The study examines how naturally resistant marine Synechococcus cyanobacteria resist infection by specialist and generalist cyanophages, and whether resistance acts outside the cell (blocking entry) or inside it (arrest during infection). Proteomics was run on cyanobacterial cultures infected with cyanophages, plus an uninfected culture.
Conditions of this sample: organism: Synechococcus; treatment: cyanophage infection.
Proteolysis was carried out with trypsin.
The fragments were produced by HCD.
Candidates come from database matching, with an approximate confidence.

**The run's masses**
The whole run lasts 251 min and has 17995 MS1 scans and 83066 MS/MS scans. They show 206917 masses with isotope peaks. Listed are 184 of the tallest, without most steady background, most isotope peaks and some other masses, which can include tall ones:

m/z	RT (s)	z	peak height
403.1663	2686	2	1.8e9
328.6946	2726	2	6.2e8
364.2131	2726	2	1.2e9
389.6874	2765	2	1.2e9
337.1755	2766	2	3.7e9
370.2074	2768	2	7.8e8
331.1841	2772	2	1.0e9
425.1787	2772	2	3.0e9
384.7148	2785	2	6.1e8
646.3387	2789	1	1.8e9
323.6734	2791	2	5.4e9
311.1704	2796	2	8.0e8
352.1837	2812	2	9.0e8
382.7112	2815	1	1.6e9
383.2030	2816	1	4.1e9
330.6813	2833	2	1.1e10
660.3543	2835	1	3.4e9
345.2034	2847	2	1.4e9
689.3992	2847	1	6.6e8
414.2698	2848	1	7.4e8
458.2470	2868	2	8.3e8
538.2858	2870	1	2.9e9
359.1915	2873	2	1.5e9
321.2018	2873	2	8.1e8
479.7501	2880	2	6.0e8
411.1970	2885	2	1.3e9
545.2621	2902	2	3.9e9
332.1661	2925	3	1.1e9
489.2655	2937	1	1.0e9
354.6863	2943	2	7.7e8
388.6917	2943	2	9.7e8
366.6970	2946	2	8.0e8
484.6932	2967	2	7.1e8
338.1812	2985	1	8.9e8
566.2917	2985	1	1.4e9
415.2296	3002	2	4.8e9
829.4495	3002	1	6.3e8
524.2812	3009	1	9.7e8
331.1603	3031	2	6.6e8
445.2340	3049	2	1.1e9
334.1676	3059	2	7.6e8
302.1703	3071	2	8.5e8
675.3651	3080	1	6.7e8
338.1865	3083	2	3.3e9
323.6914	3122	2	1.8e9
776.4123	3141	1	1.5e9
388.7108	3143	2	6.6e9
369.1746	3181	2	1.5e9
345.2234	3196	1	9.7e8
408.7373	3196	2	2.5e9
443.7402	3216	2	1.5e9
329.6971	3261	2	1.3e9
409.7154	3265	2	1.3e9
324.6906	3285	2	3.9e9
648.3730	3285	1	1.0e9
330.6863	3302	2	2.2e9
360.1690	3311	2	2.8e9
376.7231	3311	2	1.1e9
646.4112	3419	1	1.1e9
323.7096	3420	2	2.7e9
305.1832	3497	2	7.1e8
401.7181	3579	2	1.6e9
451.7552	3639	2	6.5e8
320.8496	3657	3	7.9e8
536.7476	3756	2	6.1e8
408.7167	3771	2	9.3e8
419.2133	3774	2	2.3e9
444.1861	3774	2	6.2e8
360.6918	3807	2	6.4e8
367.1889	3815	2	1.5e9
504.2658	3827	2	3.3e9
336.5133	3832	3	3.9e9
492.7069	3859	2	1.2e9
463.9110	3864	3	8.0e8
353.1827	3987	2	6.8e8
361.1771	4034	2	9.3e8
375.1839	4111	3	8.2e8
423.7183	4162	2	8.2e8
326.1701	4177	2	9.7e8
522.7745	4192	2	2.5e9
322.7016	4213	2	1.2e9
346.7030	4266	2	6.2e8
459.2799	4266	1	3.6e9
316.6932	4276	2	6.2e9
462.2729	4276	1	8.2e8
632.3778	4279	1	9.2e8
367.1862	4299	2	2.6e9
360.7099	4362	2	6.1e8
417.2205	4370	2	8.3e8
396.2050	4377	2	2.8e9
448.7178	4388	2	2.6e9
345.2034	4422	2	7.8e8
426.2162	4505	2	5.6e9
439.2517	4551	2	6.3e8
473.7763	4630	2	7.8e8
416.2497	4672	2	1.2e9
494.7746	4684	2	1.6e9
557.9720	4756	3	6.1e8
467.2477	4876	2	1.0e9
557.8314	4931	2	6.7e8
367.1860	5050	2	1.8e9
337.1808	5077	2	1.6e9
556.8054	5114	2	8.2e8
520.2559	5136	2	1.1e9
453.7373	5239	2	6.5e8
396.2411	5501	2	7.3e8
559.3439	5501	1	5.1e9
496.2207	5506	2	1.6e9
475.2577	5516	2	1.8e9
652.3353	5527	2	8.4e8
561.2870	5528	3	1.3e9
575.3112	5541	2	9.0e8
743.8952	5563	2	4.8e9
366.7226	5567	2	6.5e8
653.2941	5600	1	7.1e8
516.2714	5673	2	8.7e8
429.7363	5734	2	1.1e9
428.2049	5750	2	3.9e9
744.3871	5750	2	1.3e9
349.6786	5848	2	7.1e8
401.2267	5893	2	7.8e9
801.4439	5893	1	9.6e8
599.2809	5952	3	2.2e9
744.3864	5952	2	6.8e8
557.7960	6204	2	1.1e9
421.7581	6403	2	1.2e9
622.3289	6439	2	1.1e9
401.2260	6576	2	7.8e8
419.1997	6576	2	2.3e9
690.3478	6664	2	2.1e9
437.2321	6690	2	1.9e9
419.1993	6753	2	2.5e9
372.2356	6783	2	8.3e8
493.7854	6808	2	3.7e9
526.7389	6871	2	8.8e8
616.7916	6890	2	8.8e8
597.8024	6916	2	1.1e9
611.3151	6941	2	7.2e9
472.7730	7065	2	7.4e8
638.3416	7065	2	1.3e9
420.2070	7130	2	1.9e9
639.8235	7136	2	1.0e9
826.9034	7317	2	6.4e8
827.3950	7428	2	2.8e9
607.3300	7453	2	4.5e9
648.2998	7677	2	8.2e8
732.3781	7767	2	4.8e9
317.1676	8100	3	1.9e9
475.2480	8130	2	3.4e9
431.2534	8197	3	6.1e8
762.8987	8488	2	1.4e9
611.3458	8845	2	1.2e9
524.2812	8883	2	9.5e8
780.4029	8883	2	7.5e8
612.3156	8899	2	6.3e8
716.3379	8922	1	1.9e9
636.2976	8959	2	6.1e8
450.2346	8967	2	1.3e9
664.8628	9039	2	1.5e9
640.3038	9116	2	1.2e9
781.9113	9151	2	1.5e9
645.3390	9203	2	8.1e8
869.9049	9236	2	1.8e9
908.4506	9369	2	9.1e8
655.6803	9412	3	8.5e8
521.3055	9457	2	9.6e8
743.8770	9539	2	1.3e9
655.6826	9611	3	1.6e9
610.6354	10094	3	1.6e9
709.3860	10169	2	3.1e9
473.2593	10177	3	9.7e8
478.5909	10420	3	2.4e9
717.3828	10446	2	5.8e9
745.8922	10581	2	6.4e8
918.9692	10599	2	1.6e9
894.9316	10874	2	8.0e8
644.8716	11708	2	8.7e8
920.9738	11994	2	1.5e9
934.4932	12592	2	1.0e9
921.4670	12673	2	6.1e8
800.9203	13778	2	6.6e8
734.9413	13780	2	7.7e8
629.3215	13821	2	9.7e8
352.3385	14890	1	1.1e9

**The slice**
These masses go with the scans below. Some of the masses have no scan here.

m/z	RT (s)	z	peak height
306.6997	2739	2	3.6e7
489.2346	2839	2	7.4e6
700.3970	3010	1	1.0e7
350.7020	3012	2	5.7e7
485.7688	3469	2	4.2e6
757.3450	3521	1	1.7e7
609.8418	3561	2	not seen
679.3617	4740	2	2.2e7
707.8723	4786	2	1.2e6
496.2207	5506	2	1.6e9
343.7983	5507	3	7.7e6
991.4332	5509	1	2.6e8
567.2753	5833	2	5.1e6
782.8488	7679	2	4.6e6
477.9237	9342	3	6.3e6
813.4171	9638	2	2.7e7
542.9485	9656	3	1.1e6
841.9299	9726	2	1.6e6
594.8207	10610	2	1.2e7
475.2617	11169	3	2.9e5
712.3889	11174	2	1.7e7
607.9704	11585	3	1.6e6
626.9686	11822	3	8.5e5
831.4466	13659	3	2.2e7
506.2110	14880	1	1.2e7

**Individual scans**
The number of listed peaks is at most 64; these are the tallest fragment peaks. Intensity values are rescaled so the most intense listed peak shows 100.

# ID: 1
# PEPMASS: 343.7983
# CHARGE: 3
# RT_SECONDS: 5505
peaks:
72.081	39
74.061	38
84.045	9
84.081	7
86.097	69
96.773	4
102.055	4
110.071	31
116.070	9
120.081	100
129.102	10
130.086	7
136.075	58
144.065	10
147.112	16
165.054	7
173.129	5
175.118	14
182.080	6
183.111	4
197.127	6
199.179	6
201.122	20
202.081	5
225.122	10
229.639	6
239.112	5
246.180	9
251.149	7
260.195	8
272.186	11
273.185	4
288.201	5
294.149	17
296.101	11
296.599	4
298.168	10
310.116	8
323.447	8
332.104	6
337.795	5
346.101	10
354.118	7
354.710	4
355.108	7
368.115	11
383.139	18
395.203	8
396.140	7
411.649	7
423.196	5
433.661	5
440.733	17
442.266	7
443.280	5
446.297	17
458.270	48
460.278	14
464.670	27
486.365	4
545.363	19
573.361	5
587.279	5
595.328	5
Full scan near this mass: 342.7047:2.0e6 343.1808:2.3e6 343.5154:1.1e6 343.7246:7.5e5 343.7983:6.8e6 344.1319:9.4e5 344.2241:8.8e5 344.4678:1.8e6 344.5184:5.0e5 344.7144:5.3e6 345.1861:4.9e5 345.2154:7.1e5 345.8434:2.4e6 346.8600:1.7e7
Candidates: unknown

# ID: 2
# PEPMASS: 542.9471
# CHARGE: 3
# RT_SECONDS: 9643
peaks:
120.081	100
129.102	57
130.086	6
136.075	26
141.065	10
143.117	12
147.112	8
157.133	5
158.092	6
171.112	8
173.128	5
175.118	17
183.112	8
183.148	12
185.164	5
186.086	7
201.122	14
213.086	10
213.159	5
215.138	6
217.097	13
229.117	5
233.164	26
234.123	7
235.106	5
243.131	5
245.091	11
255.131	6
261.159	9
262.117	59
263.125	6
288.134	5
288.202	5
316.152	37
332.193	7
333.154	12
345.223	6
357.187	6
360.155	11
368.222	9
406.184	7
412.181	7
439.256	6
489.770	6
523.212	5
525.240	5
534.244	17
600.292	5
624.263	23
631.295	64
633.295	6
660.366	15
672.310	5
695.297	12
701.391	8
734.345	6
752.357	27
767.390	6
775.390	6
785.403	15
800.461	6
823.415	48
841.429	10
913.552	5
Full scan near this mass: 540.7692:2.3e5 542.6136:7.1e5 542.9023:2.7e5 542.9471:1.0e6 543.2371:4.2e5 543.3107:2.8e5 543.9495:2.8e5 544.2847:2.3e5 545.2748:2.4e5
Candidates: {"LGIGDVTEPLPQAC[Carbamidomethyl]R isolated at M+1": "90%"}
What each peak is:
175.118 y1
406.184 y3
534.244 y4
631.295 y5
316.152 y5^2
841.429 y7
171.112 b2
785.403 b8
158.092 y1-NH3
767.390 b8-H2O
143.117 a2

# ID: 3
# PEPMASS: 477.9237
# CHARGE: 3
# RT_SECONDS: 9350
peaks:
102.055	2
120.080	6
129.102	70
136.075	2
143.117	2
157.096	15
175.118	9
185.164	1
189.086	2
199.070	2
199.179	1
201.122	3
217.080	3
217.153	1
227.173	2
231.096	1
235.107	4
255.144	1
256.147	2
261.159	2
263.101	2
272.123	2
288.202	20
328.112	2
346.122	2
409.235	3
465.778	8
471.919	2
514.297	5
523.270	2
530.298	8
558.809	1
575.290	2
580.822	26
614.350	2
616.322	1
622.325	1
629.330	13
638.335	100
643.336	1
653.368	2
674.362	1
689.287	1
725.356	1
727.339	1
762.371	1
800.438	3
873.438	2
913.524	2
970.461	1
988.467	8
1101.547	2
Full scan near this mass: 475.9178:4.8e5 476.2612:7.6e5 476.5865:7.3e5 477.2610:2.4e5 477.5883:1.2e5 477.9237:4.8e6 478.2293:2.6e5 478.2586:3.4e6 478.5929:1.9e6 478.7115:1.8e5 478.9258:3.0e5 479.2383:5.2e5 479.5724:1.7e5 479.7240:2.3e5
Candidates: {"GVDTELFRPELR": "99%"}
What each peak is:
175.118 y1
288.202 y2
514.297 y4
409.235 y6^2
465.778 y7^2
530.298 y8^2
580.822 y9^2
638.335 y10^2
157.096 b2
272.123 b3
762.371 b7
629.330 b11^2
653.368 y5-NH3
800.438 y6-NH3
913.524 y7-NH3
129.102 a2
471.919 precursor-H2O^3
189.086 internal DT-CO
199.070 internal DT-H2O
217.080 internal DT
231.096 internal TE
261.159 internal LF
328.112 internal DTE-H2O
346.122 internal DTE
102.055 E immonium
120.080 F immonium

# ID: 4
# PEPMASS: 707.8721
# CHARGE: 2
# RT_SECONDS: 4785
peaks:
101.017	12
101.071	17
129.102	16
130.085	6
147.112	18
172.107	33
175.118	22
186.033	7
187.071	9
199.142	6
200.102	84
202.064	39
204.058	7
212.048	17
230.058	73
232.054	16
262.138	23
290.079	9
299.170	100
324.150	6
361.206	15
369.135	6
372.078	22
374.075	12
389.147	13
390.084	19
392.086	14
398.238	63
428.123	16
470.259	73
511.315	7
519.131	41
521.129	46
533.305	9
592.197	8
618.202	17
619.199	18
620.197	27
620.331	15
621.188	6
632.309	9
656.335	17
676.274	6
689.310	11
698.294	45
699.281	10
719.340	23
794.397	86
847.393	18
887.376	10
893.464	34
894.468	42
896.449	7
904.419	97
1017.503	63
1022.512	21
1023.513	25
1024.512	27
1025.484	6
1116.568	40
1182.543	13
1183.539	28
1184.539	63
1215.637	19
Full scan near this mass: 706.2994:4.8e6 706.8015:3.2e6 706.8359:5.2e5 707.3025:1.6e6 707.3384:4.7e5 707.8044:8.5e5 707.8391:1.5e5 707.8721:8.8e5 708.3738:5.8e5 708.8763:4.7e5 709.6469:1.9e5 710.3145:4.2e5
Candidates: {"[Carbamidomethyl]-AAVVLGQSSNQQR": "70%"}
What each peak is:
175.118 y1
632.309 y5
719.340 y6
847.393 y7
904.419 y8
1017.503 y9
1116.568 y10
1215.637 y11
200.102 b2
299.170 b3
398.238 b4
101.071 a1
172.107 a2

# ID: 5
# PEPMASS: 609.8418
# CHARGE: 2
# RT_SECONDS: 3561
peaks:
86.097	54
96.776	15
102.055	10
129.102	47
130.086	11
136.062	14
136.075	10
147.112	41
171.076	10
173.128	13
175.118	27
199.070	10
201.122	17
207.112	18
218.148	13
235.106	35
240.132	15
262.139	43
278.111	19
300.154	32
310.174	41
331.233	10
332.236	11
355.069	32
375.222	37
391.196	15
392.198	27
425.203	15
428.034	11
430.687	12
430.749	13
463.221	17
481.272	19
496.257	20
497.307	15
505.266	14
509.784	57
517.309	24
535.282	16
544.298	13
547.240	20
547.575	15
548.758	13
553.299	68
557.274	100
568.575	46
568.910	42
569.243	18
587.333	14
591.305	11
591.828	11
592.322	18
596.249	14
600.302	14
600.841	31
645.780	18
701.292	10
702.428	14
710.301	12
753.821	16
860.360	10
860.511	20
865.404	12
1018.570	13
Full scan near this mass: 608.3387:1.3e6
Candidates: {"LSGTGTK[Carbamidomethyl]GATLR": "55%", "LSGTGTK[Carbamidomethyl]GATIR": "15%"}
What each peak is, taking the likeliest candidate:
175.118 y1
517.309 y5
702.428 y6
430.749 y8^2
481.272 y9^2
1018.570 y10
509.784 y10^2
553.299 y11^2
201.122 b2
544.298 y11-H2O^2
240.132 b3-H2O
173.128 a2
600.841 precursor-H2O^2
86.097 L/I immonium

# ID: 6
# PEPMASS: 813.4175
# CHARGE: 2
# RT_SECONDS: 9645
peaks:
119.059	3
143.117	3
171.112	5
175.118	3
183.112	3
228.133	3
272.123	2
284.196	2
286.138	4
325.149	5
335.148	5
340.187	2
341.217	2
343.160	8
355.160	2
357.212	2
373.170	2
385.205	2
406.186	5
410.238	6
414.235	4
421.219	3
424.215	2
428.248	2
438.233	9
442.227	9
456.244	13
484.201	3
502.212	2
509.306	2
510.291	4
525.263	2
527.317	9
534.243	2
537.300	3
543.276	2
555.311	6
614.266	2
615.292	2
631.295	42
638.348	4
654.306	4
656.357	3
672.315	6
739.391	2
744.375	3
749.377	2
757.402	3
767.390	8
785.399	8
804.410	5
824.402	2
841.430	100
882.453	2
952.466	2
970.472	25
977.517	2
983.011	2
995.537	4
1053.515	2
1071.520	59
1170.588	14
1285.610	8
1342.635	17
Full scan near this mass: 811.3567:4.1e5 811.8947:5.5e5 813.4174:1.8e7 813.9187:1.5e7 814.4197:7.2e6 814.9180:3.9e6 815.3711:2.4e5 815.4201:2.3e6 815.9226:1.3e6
Candidates: {"LGIGDVTEPLPQAC[Carbamidomethyl]R": "99%"}
What each peak is:
175.118 y1
335.148 y2
406.186 y3
534.243 y4
631.295 y5
744.375 y6
841.430 y7
421.219 y7^2
970.472 y8
1071.520 y9
1170.588 y10
1285.610 y11
1342.635 y12
171.112 b2
284.196 b3
341.217 b4
456.244 b5
555.311 b6
656.357 b7
785.399 b8
882.453 b9
995.537 b10
614.266 y5-NH3
824.402 y7-NH3
952.466 y8-H2O
1053.515 y9-H2O
438.233 b5-H2O
537.300 b6-H2O
638.348 b7-H2O
767.390 b8-H2O
977.517 b10-H2O
143.117 a2
428.248 a5
527.317 a6
757.402 a8
804.410 precursor-H2O^2
228.133 internal GIG
272.123 internal GDV
286.138 internal IGD
340.187 internal EPL
343.160 internal GIGD
373.170 internal GDVT
385.205 internal IGDV
410.238 internal LPQA

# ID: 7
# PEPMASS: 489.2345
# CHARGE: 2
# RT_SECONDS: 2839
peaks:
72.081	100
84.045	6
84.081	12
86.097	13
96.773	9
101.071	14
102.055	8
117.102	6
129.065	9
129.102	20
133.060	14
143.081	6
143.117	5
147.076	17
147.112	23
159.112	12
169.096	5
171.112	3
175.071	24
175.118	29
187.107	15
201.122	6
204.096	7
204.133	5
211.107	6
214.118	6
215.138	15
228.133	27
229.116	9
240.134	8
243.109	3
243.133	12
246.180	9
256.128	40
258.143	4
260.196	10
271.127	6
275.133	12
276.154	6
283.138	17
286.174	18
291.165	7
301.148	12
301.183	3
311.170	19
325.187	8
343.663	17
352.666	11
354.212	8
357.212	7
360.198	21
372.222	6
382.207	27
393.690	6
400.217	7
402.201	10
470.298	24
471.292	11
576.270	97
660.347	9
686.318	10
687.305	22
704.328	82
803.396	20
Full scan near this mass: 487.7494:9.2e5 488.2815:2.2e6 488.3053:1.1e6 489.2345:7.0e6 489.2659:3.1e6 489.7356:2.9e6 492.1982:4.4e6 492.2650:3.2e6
Candidates: {"SSVQSEGQR": "99%"}
What each peak is:
175.118 y1
360.198 y3
576.270 y5
704.328 y6
352.666 y6^2
803.396 y7
175.071 b2
402.201 b4
686.318 y6-H2O
687.305 y6-NH3
343.663 y6-H2O^2
393.690 y7-NH3^2
256.128 b3-H2O
147.076 a2
159.112 internal SV-CO
169.096 internal SV-H2O
187.107 internal SV
228.133 internal VQ
72.081 V immonium
84.045 E-H2O immonium
101.071 Q immonium
102.055 E immonium

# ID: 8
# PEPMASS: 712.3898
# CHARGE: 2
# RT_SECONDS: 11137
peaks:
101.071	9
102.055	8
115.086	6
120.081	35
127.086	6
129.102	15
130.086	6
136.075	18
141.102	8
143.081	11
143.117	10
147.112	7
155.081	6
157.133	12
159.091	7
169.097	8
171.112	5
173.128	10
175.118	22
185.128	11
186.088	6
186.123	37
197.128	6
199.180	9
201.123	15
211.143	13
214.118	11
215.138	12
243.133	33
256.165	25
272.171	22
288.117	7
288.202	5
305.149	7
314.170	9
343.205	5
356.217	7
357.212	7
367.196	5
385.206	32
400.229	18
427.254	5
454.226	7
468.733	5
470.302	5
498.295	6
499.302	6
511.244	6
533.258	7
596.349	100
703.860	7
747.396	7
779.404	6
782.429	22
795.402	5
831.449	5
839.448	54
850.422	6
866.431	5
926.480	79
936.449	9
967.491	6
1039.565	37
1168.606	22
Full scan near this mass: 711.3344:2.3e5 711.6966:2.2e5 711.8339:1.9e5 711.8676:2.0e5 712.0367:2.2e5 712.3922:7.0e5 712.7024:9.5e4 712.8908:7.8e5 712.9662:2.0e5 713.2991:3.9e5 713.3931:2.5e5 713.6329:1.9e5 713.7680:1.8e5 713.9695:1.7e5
Candidates: {"AALELSGWPVGAPR": "99%"}
What each peak is:
175.118 y1
272.171 y2
343.205 y3
400.229 y4
499.302 y5
596.349 y6
782.429 y7
839.448 y8
926.480 y9
1039.565 y10
1168.606 y11
143.081 b2
256.165 b3
385.206 b4
498.295 b5
367.196 b4-H2O
115.086 a2
357.212 a4
141.102 internal AP-CO
157.133 internal AL-CO
169.097 internal AP
173.128 internal LS-CO
185.128 internal AL
197.128 internal PV
201.123 internal LS
215.138 internal LE-CO
243.133 internal LE
314.170 internal ALE
356.217 internal LEL
427.254 internal ALEL
102.055 E immonium
159.091 W immonium

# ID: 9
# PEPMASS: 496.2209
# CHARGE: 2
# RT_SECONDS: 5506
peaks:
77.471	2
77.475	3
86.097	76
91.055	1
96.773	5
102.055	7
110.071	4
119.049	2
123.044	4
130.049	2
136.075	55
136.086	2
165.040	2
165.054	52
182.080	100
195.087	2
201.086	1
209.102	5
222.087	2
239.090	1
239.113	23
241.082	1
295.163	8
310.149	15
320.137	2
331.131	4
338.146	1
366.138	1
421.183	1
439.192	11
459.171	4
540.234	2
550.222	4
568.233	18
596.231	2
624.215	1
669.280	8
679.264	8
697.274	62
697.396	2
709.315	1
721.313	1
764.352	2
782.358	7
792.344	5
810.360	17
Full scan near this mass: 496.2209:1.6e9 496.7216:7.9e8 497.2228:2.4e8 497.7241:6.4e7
Candidates: {"THAEEELY": "99%"}
What each peak is:
182.080 y1
295.163 y2
239.113 b2
310.149 b3
439.192 b4
568.233 b5
697.274 b6
810.360 b7
421.183 b4-H2O
550.222 b5-H2O
679.264 b6-H2O
792.344 b7-H2O
669.280 a6
782.358 a7
201.086 internal AE
209.102 internal HA
338.146 internal HAE
459.171 internal AEEE
86.097 L/I immonium
102.055 E immonium
110.071 H immonium
136.075 Y immonium

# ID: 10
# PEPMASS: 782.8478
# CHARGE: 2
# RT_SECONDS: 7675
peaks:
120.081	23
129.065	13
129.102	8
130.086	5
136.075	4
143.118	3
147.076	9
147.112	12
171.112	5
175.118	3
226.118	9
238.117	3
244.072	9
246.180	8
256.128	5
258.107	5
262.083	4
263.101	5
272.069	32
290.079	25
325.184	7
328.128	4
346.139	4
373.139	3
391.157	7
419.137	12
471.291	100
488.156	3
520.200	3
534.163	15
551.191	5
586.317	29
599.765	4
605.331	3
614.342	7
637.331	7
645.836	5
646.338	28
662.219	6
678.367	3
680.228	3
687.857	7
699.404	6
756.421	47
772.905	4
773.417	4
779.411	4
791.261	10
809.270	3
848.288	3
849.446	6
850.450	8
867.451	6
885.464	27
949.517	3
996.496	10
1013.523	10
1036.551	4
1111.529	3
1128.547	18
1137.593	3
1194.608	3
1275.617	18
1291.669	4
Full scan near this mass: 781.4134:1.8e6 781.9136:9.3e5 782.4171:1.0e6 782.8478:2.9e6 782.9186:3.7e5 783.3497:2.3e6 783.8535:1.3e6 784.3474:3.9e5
Candidates: {"EC[Carbamidomethyl]FDQEGIDPQVK": "99%"}
What each peak is:
147.112 y1
246.180 y2
471.291 y4
586.317 y5
699.404 y6
756.421 y7
885.464 y8
1013.523 y9
1128.547 y10
1275.617 y11
290.079 b2
680.228 b5
809.270 b6
129.102 y1-H2O
130.086 y1-NH3
867.451 y8-H2O
996.496 y9-NH3
1111.529 y10-NH3
272.069 b2-H2O
419.137 b3-H2O
534.163 b4-H2O
662.219 b5-H2O
791.261 b6-H2O
848.288 b7-H2O
262.083 a2
143.118 internal GI-CO
171.112 internal GI
226.118 internal PQ
258.107 internal QE
263.101 internal FD
325.184 internal PQV
391.157 internal FDQ
520.200 internal FDQE
551.191 internal C[Carbamidomethyl]FDQ
120.081 F immonium

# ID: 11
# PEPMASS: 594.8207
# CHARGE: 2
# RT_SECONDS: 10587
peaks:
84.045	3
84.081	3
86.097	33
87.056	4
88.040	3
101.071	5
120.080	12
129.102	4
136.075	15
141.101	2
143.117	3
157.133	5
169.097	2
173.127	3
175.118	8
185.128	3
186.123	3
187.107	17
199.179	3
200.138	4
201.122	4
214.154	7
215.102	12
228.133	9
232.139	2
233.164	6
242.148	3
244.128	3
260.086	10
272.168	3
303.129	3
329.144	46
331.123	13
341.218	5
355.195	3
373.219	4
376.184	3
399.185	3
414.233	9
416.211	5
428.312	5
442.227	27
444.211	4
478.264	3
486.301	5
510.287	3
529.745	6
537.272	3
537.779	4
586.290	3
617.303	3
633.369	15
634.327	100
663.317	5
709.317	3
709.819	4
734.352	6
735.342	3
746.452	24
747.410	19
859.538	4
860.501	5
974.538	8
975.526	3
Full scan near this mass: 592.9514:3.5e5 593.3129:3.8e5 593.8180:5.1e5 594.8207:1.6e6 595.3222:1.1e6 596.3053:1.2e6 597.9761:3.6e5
Candidates: {"DVNLIPFSGAR": "99%"}
What each peak is:
175.118 y1
537.272 y5
634.327 y6
747.410 y7
860.501 y8
974.538 y9
215.102 b2
329.144 b3
442.227 b4
617.303 y6-NH3
88.040 a1
187.107 a2
414.233 a4
200.138 internal NL-CO
228.133 internal NL
341.218 internal NLI
86.097 L/I immonium
87.056 N immonium
120.080 F immonium

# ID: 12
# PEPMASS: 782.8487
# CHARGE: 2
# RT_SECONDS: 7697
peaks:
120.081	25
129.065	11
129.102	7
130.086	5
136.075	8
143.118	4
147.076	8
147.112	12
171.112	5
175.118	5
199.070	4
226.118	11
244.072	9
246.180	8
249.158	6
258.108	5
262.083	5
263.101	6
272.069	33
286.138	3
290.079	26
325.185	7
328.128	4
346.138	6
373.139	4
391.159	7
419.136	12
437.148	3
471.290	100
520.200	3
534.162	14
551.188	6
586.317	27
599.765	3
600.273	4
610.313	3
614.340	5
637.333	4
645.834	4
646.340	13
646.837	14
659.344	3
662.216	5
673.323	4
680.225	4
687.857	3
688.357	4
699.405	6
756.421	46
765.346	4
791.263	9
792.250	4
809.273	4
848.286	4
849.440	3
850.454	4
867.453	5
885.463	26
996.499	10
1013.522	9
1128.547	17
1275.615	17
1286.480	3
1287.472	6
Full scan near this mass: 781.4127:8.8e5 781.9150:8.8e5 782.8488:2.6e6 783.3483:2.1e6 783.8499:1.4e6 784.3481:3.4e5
Same precursor as scan 10 and at about the same time. The peaks in common include scan 10's y4, y5, y6, y7, y8, y9, y10 and y11.
Candidates: {"EC[Carbamidomethyl]FDQEGIDPQVK": "99%"}
What each peak is:
147.112 y1
246.180 y2
471.290 y4
586.317 y5
699.405 y6
756.421 y7
885.463 y8
1013.522 y9
1128.547 y10
1275.615 y11
290.079 b2
437.148 b3
680.225 b5
809.273 b6
129.102 y1-H2O
130.086 y1-NH3
867.453 y8-H2O
996.499 y9-NH3
272.069 b2-H2O
419.136 b3-H2O
534.162 b4-H2O
662.216 b5-H2O
791.263 b6-H2O
792.250 b6-NH3
848.286 b7-H2O
262.083 a2
143.118 internal GI-CO
171.112 internal GI
226.118 internal PQ
258.108 internal QE
263.101 internal FD
286.138 internal GID
325.185 internal PQV
391.159 internal FDQ
520.200 internal FDQE
551.188 internal C[Carbamidomethyl]FDQ
120.081 F immonium

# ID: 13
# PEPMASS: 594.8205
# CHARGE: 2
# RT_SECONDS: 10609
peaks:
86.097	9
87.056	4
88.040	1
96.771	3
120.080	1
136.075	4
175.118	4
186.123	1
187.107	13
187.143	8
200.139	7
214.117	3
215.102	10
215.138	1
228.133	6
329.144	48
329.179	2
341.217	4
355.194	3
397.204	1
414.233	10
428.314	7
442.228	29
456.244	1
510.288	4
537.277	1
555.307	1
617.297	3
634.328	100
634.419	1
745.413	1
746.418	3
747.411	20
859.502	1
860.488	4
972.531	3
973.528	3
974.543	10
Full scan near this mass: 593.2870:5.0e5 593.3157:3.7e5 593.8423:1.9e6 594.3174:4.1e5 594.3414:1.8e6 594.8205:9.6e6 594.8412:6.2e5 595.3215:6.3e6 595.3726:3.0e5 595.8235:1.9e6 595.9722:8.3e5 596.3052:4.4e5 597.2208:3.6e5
The same precursor as scan 11 and at about the same time. Recurring here: scan 11's b3, b4, y1, y5, y6, y7, y8 and y9.
Candidates: {"DVNLIPFSGAR": "99%"}
What each peak is:
175.118 y1
537.277 y5
634.328 y6
747.411 y7
860.488 y8
974.543 y9
215.102 b2
329.144 b3
442.228 b4
555.307 b5
617.297 y6-NH3
88.040 a1
187.107 a2
414.233 a4
186.123 internal VN-CO
200.139 internal NL-CO
214.117 internal VN
228.133 internal NL
341.217 internal NLI
86.097 L/I immonium
87.056 N immonium
120.080 F immonium

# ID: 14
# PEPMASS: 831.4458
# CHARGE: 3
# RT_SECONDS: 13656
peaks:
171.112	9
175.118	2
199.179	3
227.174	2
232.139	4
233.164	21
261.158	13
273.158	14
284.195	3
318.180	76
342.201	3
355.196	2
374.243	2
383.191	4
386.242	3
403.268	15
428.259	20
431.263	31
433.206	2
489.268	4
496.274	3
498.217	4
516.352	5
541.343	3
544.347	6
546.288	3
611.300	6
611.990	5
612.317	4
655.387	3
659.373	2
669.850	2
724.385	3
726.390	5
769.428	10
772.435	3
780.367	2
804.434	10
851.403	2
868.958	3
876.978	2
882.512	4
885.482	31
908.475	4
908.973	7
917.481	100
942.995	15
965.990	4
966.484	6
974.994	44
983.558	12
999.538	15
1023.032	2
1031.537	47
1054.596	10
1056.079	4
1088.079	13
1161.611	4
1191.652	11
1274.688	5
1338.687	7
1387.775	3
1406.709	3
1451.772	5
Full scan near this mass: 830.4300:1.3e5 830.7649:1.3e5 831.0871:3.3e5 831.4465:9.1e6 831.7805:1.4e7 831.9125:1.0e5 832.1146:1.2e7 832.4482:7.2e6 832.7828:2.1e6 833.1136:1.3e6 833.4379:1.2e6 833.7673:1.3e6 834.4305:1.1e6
Candidates: unidentified

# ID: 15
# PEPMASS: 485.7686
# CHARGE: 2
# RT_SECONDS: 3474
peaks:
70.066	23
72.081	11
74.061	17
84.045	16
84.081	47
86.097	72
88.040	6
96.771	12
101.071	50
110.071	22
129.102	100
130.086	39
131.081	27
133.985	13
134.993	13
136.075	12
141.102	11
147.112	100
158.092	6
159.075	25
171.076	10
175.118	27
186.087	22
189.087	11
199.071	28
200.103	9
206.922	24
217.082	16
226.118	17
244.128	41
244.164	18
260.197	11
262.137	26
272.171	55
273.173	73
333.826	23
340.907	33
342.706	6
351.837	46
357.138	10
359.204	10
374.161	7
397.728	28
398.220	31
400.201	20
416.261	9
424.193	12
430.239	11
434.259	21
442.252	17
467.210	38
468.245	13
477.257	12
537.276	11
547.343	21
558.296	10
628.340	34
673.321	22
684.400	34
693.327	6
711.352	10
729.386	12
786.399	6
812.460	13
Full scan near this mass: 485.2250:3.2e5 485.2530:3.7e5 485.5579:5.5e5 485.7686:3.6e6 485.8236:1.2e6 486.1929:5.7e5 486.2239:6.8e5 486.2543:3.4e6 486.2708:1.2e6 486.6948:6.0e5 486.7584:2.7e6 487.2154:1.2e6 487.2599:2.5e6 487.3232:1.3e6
Candidates: no reliable match

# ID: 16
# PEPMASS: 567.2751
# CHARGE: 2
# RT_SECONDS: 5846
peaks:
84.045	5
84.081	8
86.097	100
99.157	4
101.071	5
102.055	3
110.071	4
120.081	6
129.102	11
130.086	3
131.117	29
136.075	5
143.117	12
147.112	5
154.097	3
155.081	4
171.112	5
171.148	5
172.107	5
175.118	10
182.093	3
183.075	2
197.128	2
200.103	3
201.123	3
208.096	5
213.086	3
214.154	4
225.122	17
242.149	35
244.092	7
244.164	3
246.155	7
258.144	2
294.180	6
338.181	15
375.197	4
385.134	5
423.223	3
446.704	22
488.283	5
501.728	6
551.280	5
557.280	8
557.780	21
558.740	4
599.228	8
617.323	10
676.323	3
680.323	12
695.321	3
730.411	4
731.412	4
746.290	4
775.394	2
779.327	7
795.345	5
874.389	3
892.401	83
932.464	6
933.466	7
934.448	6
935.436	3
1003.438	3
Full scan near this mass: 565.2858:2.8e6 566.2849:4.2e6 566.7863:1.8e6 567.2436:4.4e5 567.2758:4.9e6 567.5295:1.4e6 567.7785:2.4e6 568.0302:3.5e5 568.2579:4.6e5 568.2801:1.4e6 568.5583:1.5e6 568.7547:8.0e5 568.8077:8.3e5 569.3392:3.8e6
Candidates: {"IQPDEGAEFK": "99%"}
What each peak is:
147.112 y1
294.180 y2
423.223 y3
551.280 y5
680.323 y6
795.345 y7
892.401 y8
446.704 y8^2
242.149 b2
129.102 y1-H2O
130.086 y1-NH3
874.389 y8-H2O
1003.438 y9-NH3
501.728 y9-H2O^2
225.122 b2-NH3
214.154 a2
213.086 internal PD
599.228 internal PDEGAE
84.045 E-H2O immonium
84.081 K-NH3 immonium
86.097 L/I immonium
101.071 Q immonium
102.055 E immonium
120.081 F immonium

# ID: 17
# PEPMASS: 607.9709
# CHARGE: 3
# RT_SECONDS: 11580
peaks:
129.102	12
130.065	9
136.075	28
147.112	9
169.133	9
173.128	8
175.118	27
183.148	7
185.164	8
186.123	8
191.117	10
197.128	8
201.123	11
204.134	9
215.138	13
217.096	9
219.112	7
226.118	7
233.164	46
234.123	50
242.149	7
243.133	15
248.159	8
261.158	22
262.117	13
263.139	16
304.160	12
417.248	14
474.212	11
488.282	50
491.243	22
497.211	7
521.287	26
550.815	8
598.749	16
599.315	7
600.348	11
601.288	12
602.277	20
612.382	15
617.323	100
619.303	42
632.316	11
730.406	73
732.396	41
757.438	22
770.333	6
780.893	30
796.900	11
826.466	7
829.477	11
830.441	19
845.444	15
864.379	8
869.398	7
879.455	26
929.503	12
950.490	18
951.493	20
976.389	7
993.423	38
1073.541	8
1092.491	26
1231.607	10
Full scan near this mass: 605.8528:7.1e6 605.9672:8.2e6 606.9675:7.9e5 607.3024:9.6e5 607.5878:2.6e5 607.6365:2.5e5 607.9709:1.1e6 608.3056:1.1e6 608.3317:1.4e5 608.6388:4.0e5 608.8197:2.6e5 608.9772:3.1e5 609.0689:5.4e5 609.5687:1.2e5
Candidates: {"NFGSK[Carbamidomethyl]SADEVIEALER": "70%"}
What each peak is:
175.118 y1
304.160 y2
417.248 y3
488.282 y4
617.323 y5
730.406 y6
829.477 y7
1073.541 y9
1231.607 y11
780.893 y14^2
262.117 b2
864.379 b8
993.423 b9
497.211 b9^2
1092.491 b10
599.315 y5-H2O
976.389 b9-NH3
234.123 a2
215.138 internal IE-CO
243.133 internal IE

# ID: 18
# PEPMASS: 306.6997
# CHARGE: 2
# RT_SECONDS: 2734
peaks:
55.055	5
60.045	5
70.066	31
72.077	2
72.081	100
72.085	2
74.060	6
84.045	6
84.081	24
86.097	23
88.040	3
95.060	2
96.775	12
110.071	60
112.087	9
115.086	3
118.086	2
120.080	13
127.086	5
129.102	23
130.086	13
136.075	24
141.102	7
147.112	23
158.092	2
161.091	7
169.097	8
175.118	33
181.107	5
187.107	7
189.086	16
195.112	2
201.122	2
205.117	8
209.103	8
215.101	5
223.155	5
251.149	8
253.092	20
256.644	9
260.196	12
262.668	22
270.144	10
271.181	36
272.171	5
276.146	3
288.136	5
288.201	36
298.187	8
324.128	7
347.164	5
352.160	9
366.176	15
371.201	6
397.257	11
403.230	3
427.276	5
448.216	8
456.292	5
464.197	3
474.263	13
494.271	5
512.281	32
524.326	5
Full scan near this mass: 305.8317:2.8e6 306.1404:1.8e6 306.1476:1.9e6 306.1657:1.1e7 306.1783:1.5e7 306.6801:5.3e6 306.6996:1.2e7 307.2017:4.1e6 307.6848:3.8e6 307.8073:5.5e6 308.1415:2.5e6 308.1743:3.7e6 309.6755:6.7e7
Candidates: unassigned

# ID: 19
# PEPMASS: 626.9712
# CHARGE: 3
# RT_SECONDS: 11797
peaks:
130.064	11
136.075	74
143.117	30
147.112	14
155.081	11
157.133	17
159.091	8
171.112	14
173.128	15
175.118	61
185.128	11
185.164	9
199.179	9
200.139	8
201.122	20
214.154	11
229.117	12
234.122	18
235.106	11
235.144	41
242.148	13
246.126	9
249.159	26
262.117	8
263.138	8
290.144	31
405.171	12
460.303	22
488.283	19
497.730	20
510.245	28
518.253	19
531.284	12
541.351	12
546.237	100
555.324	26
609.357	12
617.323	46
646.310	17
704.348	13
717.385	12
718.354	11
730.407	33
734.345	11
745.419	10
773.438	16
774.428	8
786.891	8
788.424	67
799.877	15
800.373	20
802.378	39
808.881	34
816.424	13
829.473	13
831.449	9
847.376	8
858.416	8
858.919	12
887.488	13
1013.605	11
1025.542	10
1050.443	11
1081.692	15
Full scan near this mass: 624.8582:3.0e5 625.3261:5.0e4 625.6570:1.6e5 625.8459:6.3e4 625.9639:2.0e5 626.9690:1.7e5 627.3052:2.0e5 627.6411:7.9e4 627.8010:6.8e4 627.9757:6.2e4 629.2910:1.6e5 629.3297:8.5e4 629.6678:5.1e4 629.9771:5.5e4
Candidates: {"NFGSK[Glutaryl]SADEVIEALER": "40%"}
What each peak is:
175.118 y1
488.283 y4
617.323 y5
730.407 y6
829.473 y7
262.117 b2
1050.443 b9
234.122 a2

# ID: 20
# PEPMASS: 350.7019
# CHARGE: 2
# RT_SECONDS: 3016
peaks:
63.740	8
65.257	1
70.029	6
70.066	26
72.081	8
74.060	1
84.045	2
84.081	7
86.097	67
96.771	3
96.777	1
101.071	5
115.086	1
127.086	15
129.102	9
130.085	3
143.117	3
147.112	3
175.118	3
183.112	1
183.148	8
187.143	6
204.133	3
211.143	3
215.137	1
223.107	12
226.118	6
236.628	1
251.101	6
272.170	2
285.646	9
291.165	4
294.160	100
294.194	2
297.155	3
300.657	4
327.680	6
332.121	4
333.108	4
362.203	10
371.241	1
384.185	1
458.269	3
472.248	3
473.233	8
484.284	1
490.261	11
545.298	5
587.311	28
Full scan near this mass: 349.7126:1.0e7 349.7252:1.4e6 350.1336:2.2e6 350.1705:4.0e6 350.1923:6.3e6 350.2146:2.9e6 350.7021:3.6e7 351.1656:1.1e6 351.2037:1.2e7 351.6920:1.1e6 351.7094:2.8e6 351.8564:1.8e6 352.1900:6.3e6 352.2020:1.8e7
Candidates: {"LPQASGK": "99%"}
What each peak is:
147.112 y1
204.133 y2
291.165 y3
362.203 y4
490.261 y5
587.311 y6
294.160 y6^2
211.143 b2
129.102 y1-H2O
130.085 y1-NH3
472.248 y5-H2O
473.233 y5-NH3
236.628 y5-H2O^2
285.646 y6-NH3^2
183.148 a2
226.118 internal PQ
297.155 internal PQA
384.185 internal PQAS
70.066 P immonium
84.045 Q-NH3 immonium
84.081 K-NH3 immonium
86.097 L/I immonium
101.071 Q immonium

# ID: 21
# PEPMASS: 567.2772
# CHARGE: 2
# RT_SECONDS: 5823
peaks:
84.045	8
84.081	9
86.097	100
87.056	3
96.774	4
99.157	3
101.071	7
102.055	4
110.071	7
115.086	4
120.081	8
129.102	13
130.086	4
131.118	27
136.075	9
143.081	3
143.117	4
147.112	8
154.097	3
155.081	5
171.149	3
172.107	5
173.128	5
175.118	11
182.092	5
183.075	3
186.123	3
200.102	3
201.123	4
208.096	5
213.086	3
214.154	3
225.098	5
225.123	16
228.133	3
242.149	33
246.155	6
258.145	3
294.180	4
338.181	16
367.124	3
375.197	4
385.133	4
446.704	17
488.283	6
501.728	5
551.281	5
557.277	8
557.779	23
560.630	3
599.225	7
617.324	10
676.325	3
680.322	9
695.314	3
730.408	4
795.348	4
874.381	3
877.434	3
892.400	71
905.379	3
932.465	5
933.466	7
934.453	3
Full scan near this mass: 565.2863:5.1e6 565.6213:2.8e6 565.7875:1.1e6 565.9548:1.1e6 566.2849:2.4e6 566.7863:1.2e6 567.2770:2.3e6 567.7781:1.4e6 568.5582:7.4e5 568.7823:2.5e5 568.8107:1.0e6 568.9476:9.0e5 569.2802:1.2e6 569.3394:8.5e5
The same precursor as scan 16 and at about the same time. The peaks in common include scan 16's b2, y1, y2, y5, y6, y7, y8 and y8^2.
Candidates: {"IQPDEGAEFK": "99%"}
What each peak is:
147.112 y1
294.180 y2
551.281 y5
680.322 y6
795.348 y7
892.400 y8
446.704 y8^2
242.149 b2
129.102 y1-H2O
130.086 y1-NH3
501.728 y9-H2O^2
225.123 b2-NH3
214.154 a2
213.086 internal PD
599.225 internal PDEGAE
84.045 E-H2O immonium
84.081 K-NH3 immonium
86.097 L/I immonium
101.071 Q immonium
102.055 E immonium
120.081 F immonium

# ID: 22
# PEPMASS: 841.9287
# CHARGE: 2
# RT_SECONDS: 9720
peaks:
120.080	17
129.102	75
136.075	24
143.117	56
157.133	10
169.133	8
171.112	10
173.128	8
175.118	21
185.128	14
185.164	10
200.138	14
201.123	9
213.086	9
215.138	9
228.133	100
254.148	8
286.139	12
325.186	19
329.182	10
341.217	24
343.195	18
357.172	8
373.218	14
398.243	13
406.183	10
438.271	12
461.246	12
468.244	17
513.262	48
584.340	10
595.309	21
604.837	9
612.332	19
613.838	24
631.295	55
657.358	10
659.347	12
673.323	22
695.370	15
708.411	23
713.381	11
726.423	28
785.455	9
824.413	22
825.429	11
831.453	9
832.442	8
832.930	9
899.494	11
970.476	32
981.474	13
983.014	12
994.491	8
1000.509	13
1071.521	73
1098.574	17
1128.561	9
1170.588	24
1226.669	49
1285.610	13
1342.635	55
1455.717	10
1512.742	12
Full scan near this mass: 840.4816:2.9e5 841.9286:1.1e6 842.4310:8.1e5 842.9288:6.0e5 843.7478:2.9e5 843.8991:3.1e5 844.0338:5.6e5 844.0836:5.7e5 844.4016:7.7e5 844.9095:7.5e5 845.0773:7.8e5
Against scan 6, this peptide measures about 57.02 Da heavier. Recurring here: that scan's y1, y3, y5, y8, y9, y10, y11 and y12. Moved by the same mass: that scan's b2 to 228.133, b3 to 341.217, b5 to 513.262, b6 to 612.332, b7 to 713.381.
Candidates: {"[Carbamidomethyl]-LGIGDVTEPLPQAC[Carbamidomethyl]R": "90%"}
What each peak is:
175.118 y1
406.183 y3
631.295 y5
970.476 y8
1071.521 y9
1170.588 y10
1285.610 y11
1342.635 y12
1455.717 y13
1512.742 y14
171.112 b1
228.133 b2
341.217 b3
513.262 b5
612.332 b6
713.381 b7
695.370 b7-H2O
824.413 b8-H2O
143.117 a1
200.138 a2
584.340 a6
173.128 internal VT-CO
201.123 internal VT
286.139 internal IGD

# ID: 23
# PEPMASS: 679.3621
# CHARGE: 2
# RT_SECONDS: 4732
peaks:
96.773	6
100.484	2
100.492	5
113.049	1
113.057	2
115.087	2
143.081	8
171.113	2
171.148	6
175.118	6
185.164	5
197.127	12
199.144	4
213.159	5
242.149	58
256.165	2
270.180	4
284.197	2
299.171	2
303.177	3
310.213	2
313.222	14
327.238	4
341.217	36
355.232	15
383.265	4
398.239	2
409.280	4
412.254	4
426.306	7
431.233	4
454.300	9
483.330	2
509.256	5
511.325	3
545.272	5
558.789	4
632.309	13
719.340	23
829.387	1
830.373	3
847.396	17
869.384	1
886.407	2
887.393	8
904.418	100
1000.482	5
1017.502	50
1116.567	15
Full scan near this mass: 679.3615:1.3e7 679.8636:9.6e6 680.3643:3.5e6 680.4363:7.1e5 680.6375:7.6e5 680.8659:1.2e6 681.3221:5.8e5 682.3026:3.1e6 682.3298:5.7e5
Candidates: {"AAVVLGQSSNQQR": "99%"}
What each peak is:
175.118 y1
303.177 y2
431.233 y3
545.272 y4
632.309 y5
719.340 y6
847.396 y7
904.418 y8
1017.502 y9
509.256 y9^2
1116.567 y10
558.789 y10^2
143.081 b2
242.149 b3
341.217 b4
454.300 b5
511.325 b6
829.387 y7-H2O
830.373 y7-NH3
886.407 y8-H2O
887.393 y8-NH3
1000.482 y9-NH3
115.087 a2
313.222 a4
426.306 a5
483.330 a6
171.113 internal AV
171.148 internal VV-CO
185.164 internal VL-CO
199.144 internal VV
213.159 internal VL
270.180 internal AVV
299.171 internal LGQ
383.265 internal AVVL
398.239 internal VLGQ

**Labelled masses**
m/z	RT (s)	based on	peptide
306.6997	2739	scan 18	unknown
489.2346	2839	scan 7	SSVQSEGQR
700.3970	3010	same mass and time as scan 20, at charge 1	LPQASGK
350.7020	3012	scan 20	LPQASGK
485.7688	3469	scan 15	unknown
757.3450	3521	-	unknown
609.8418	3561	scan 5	LSGTGTK[Carbamidomethyl]GATLR (uncertain)
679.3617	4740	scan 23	AAVVLGQSSNQQR
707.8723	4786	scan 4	[Carbamidomethyl]-AAVVLGQSSNQQR (uncertain)
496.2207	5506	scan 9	THAEEELY
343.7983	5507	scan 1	unknown
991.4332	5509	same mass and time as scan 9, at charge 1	THAEEELY
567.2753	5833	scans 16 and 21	IQPDEGAEFK
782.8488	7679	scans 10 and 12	EC[Carbamidomethyl]FDQEGIDPQVK
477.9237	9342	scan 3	GVDTELFRPELR
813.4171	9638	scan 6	LGIGDVTEPLPQAC[Carbamidomethyl]R
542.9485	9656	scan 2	LGIGDVTEPLPQAC[Carbamidomethyl]R isolated at M+1
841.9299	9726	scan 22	[Carbamidomethyl]-LGIGDVTEPLPQAC[Carbamidomethyl]R
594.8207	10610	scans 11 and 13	DVNLIPFSGAR
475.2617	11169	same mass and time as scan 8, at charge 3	AALELSGWPVGAPR
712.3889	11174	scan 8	AALELSGWPVGAPR
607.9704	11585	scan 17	NFGSK[Carbamidomethyl]SADEVIEALER (uncertain)
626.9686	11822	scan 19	NFGSK[Glutaryl]SADEVIEALER (only a guess)
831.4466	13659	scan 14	unknown
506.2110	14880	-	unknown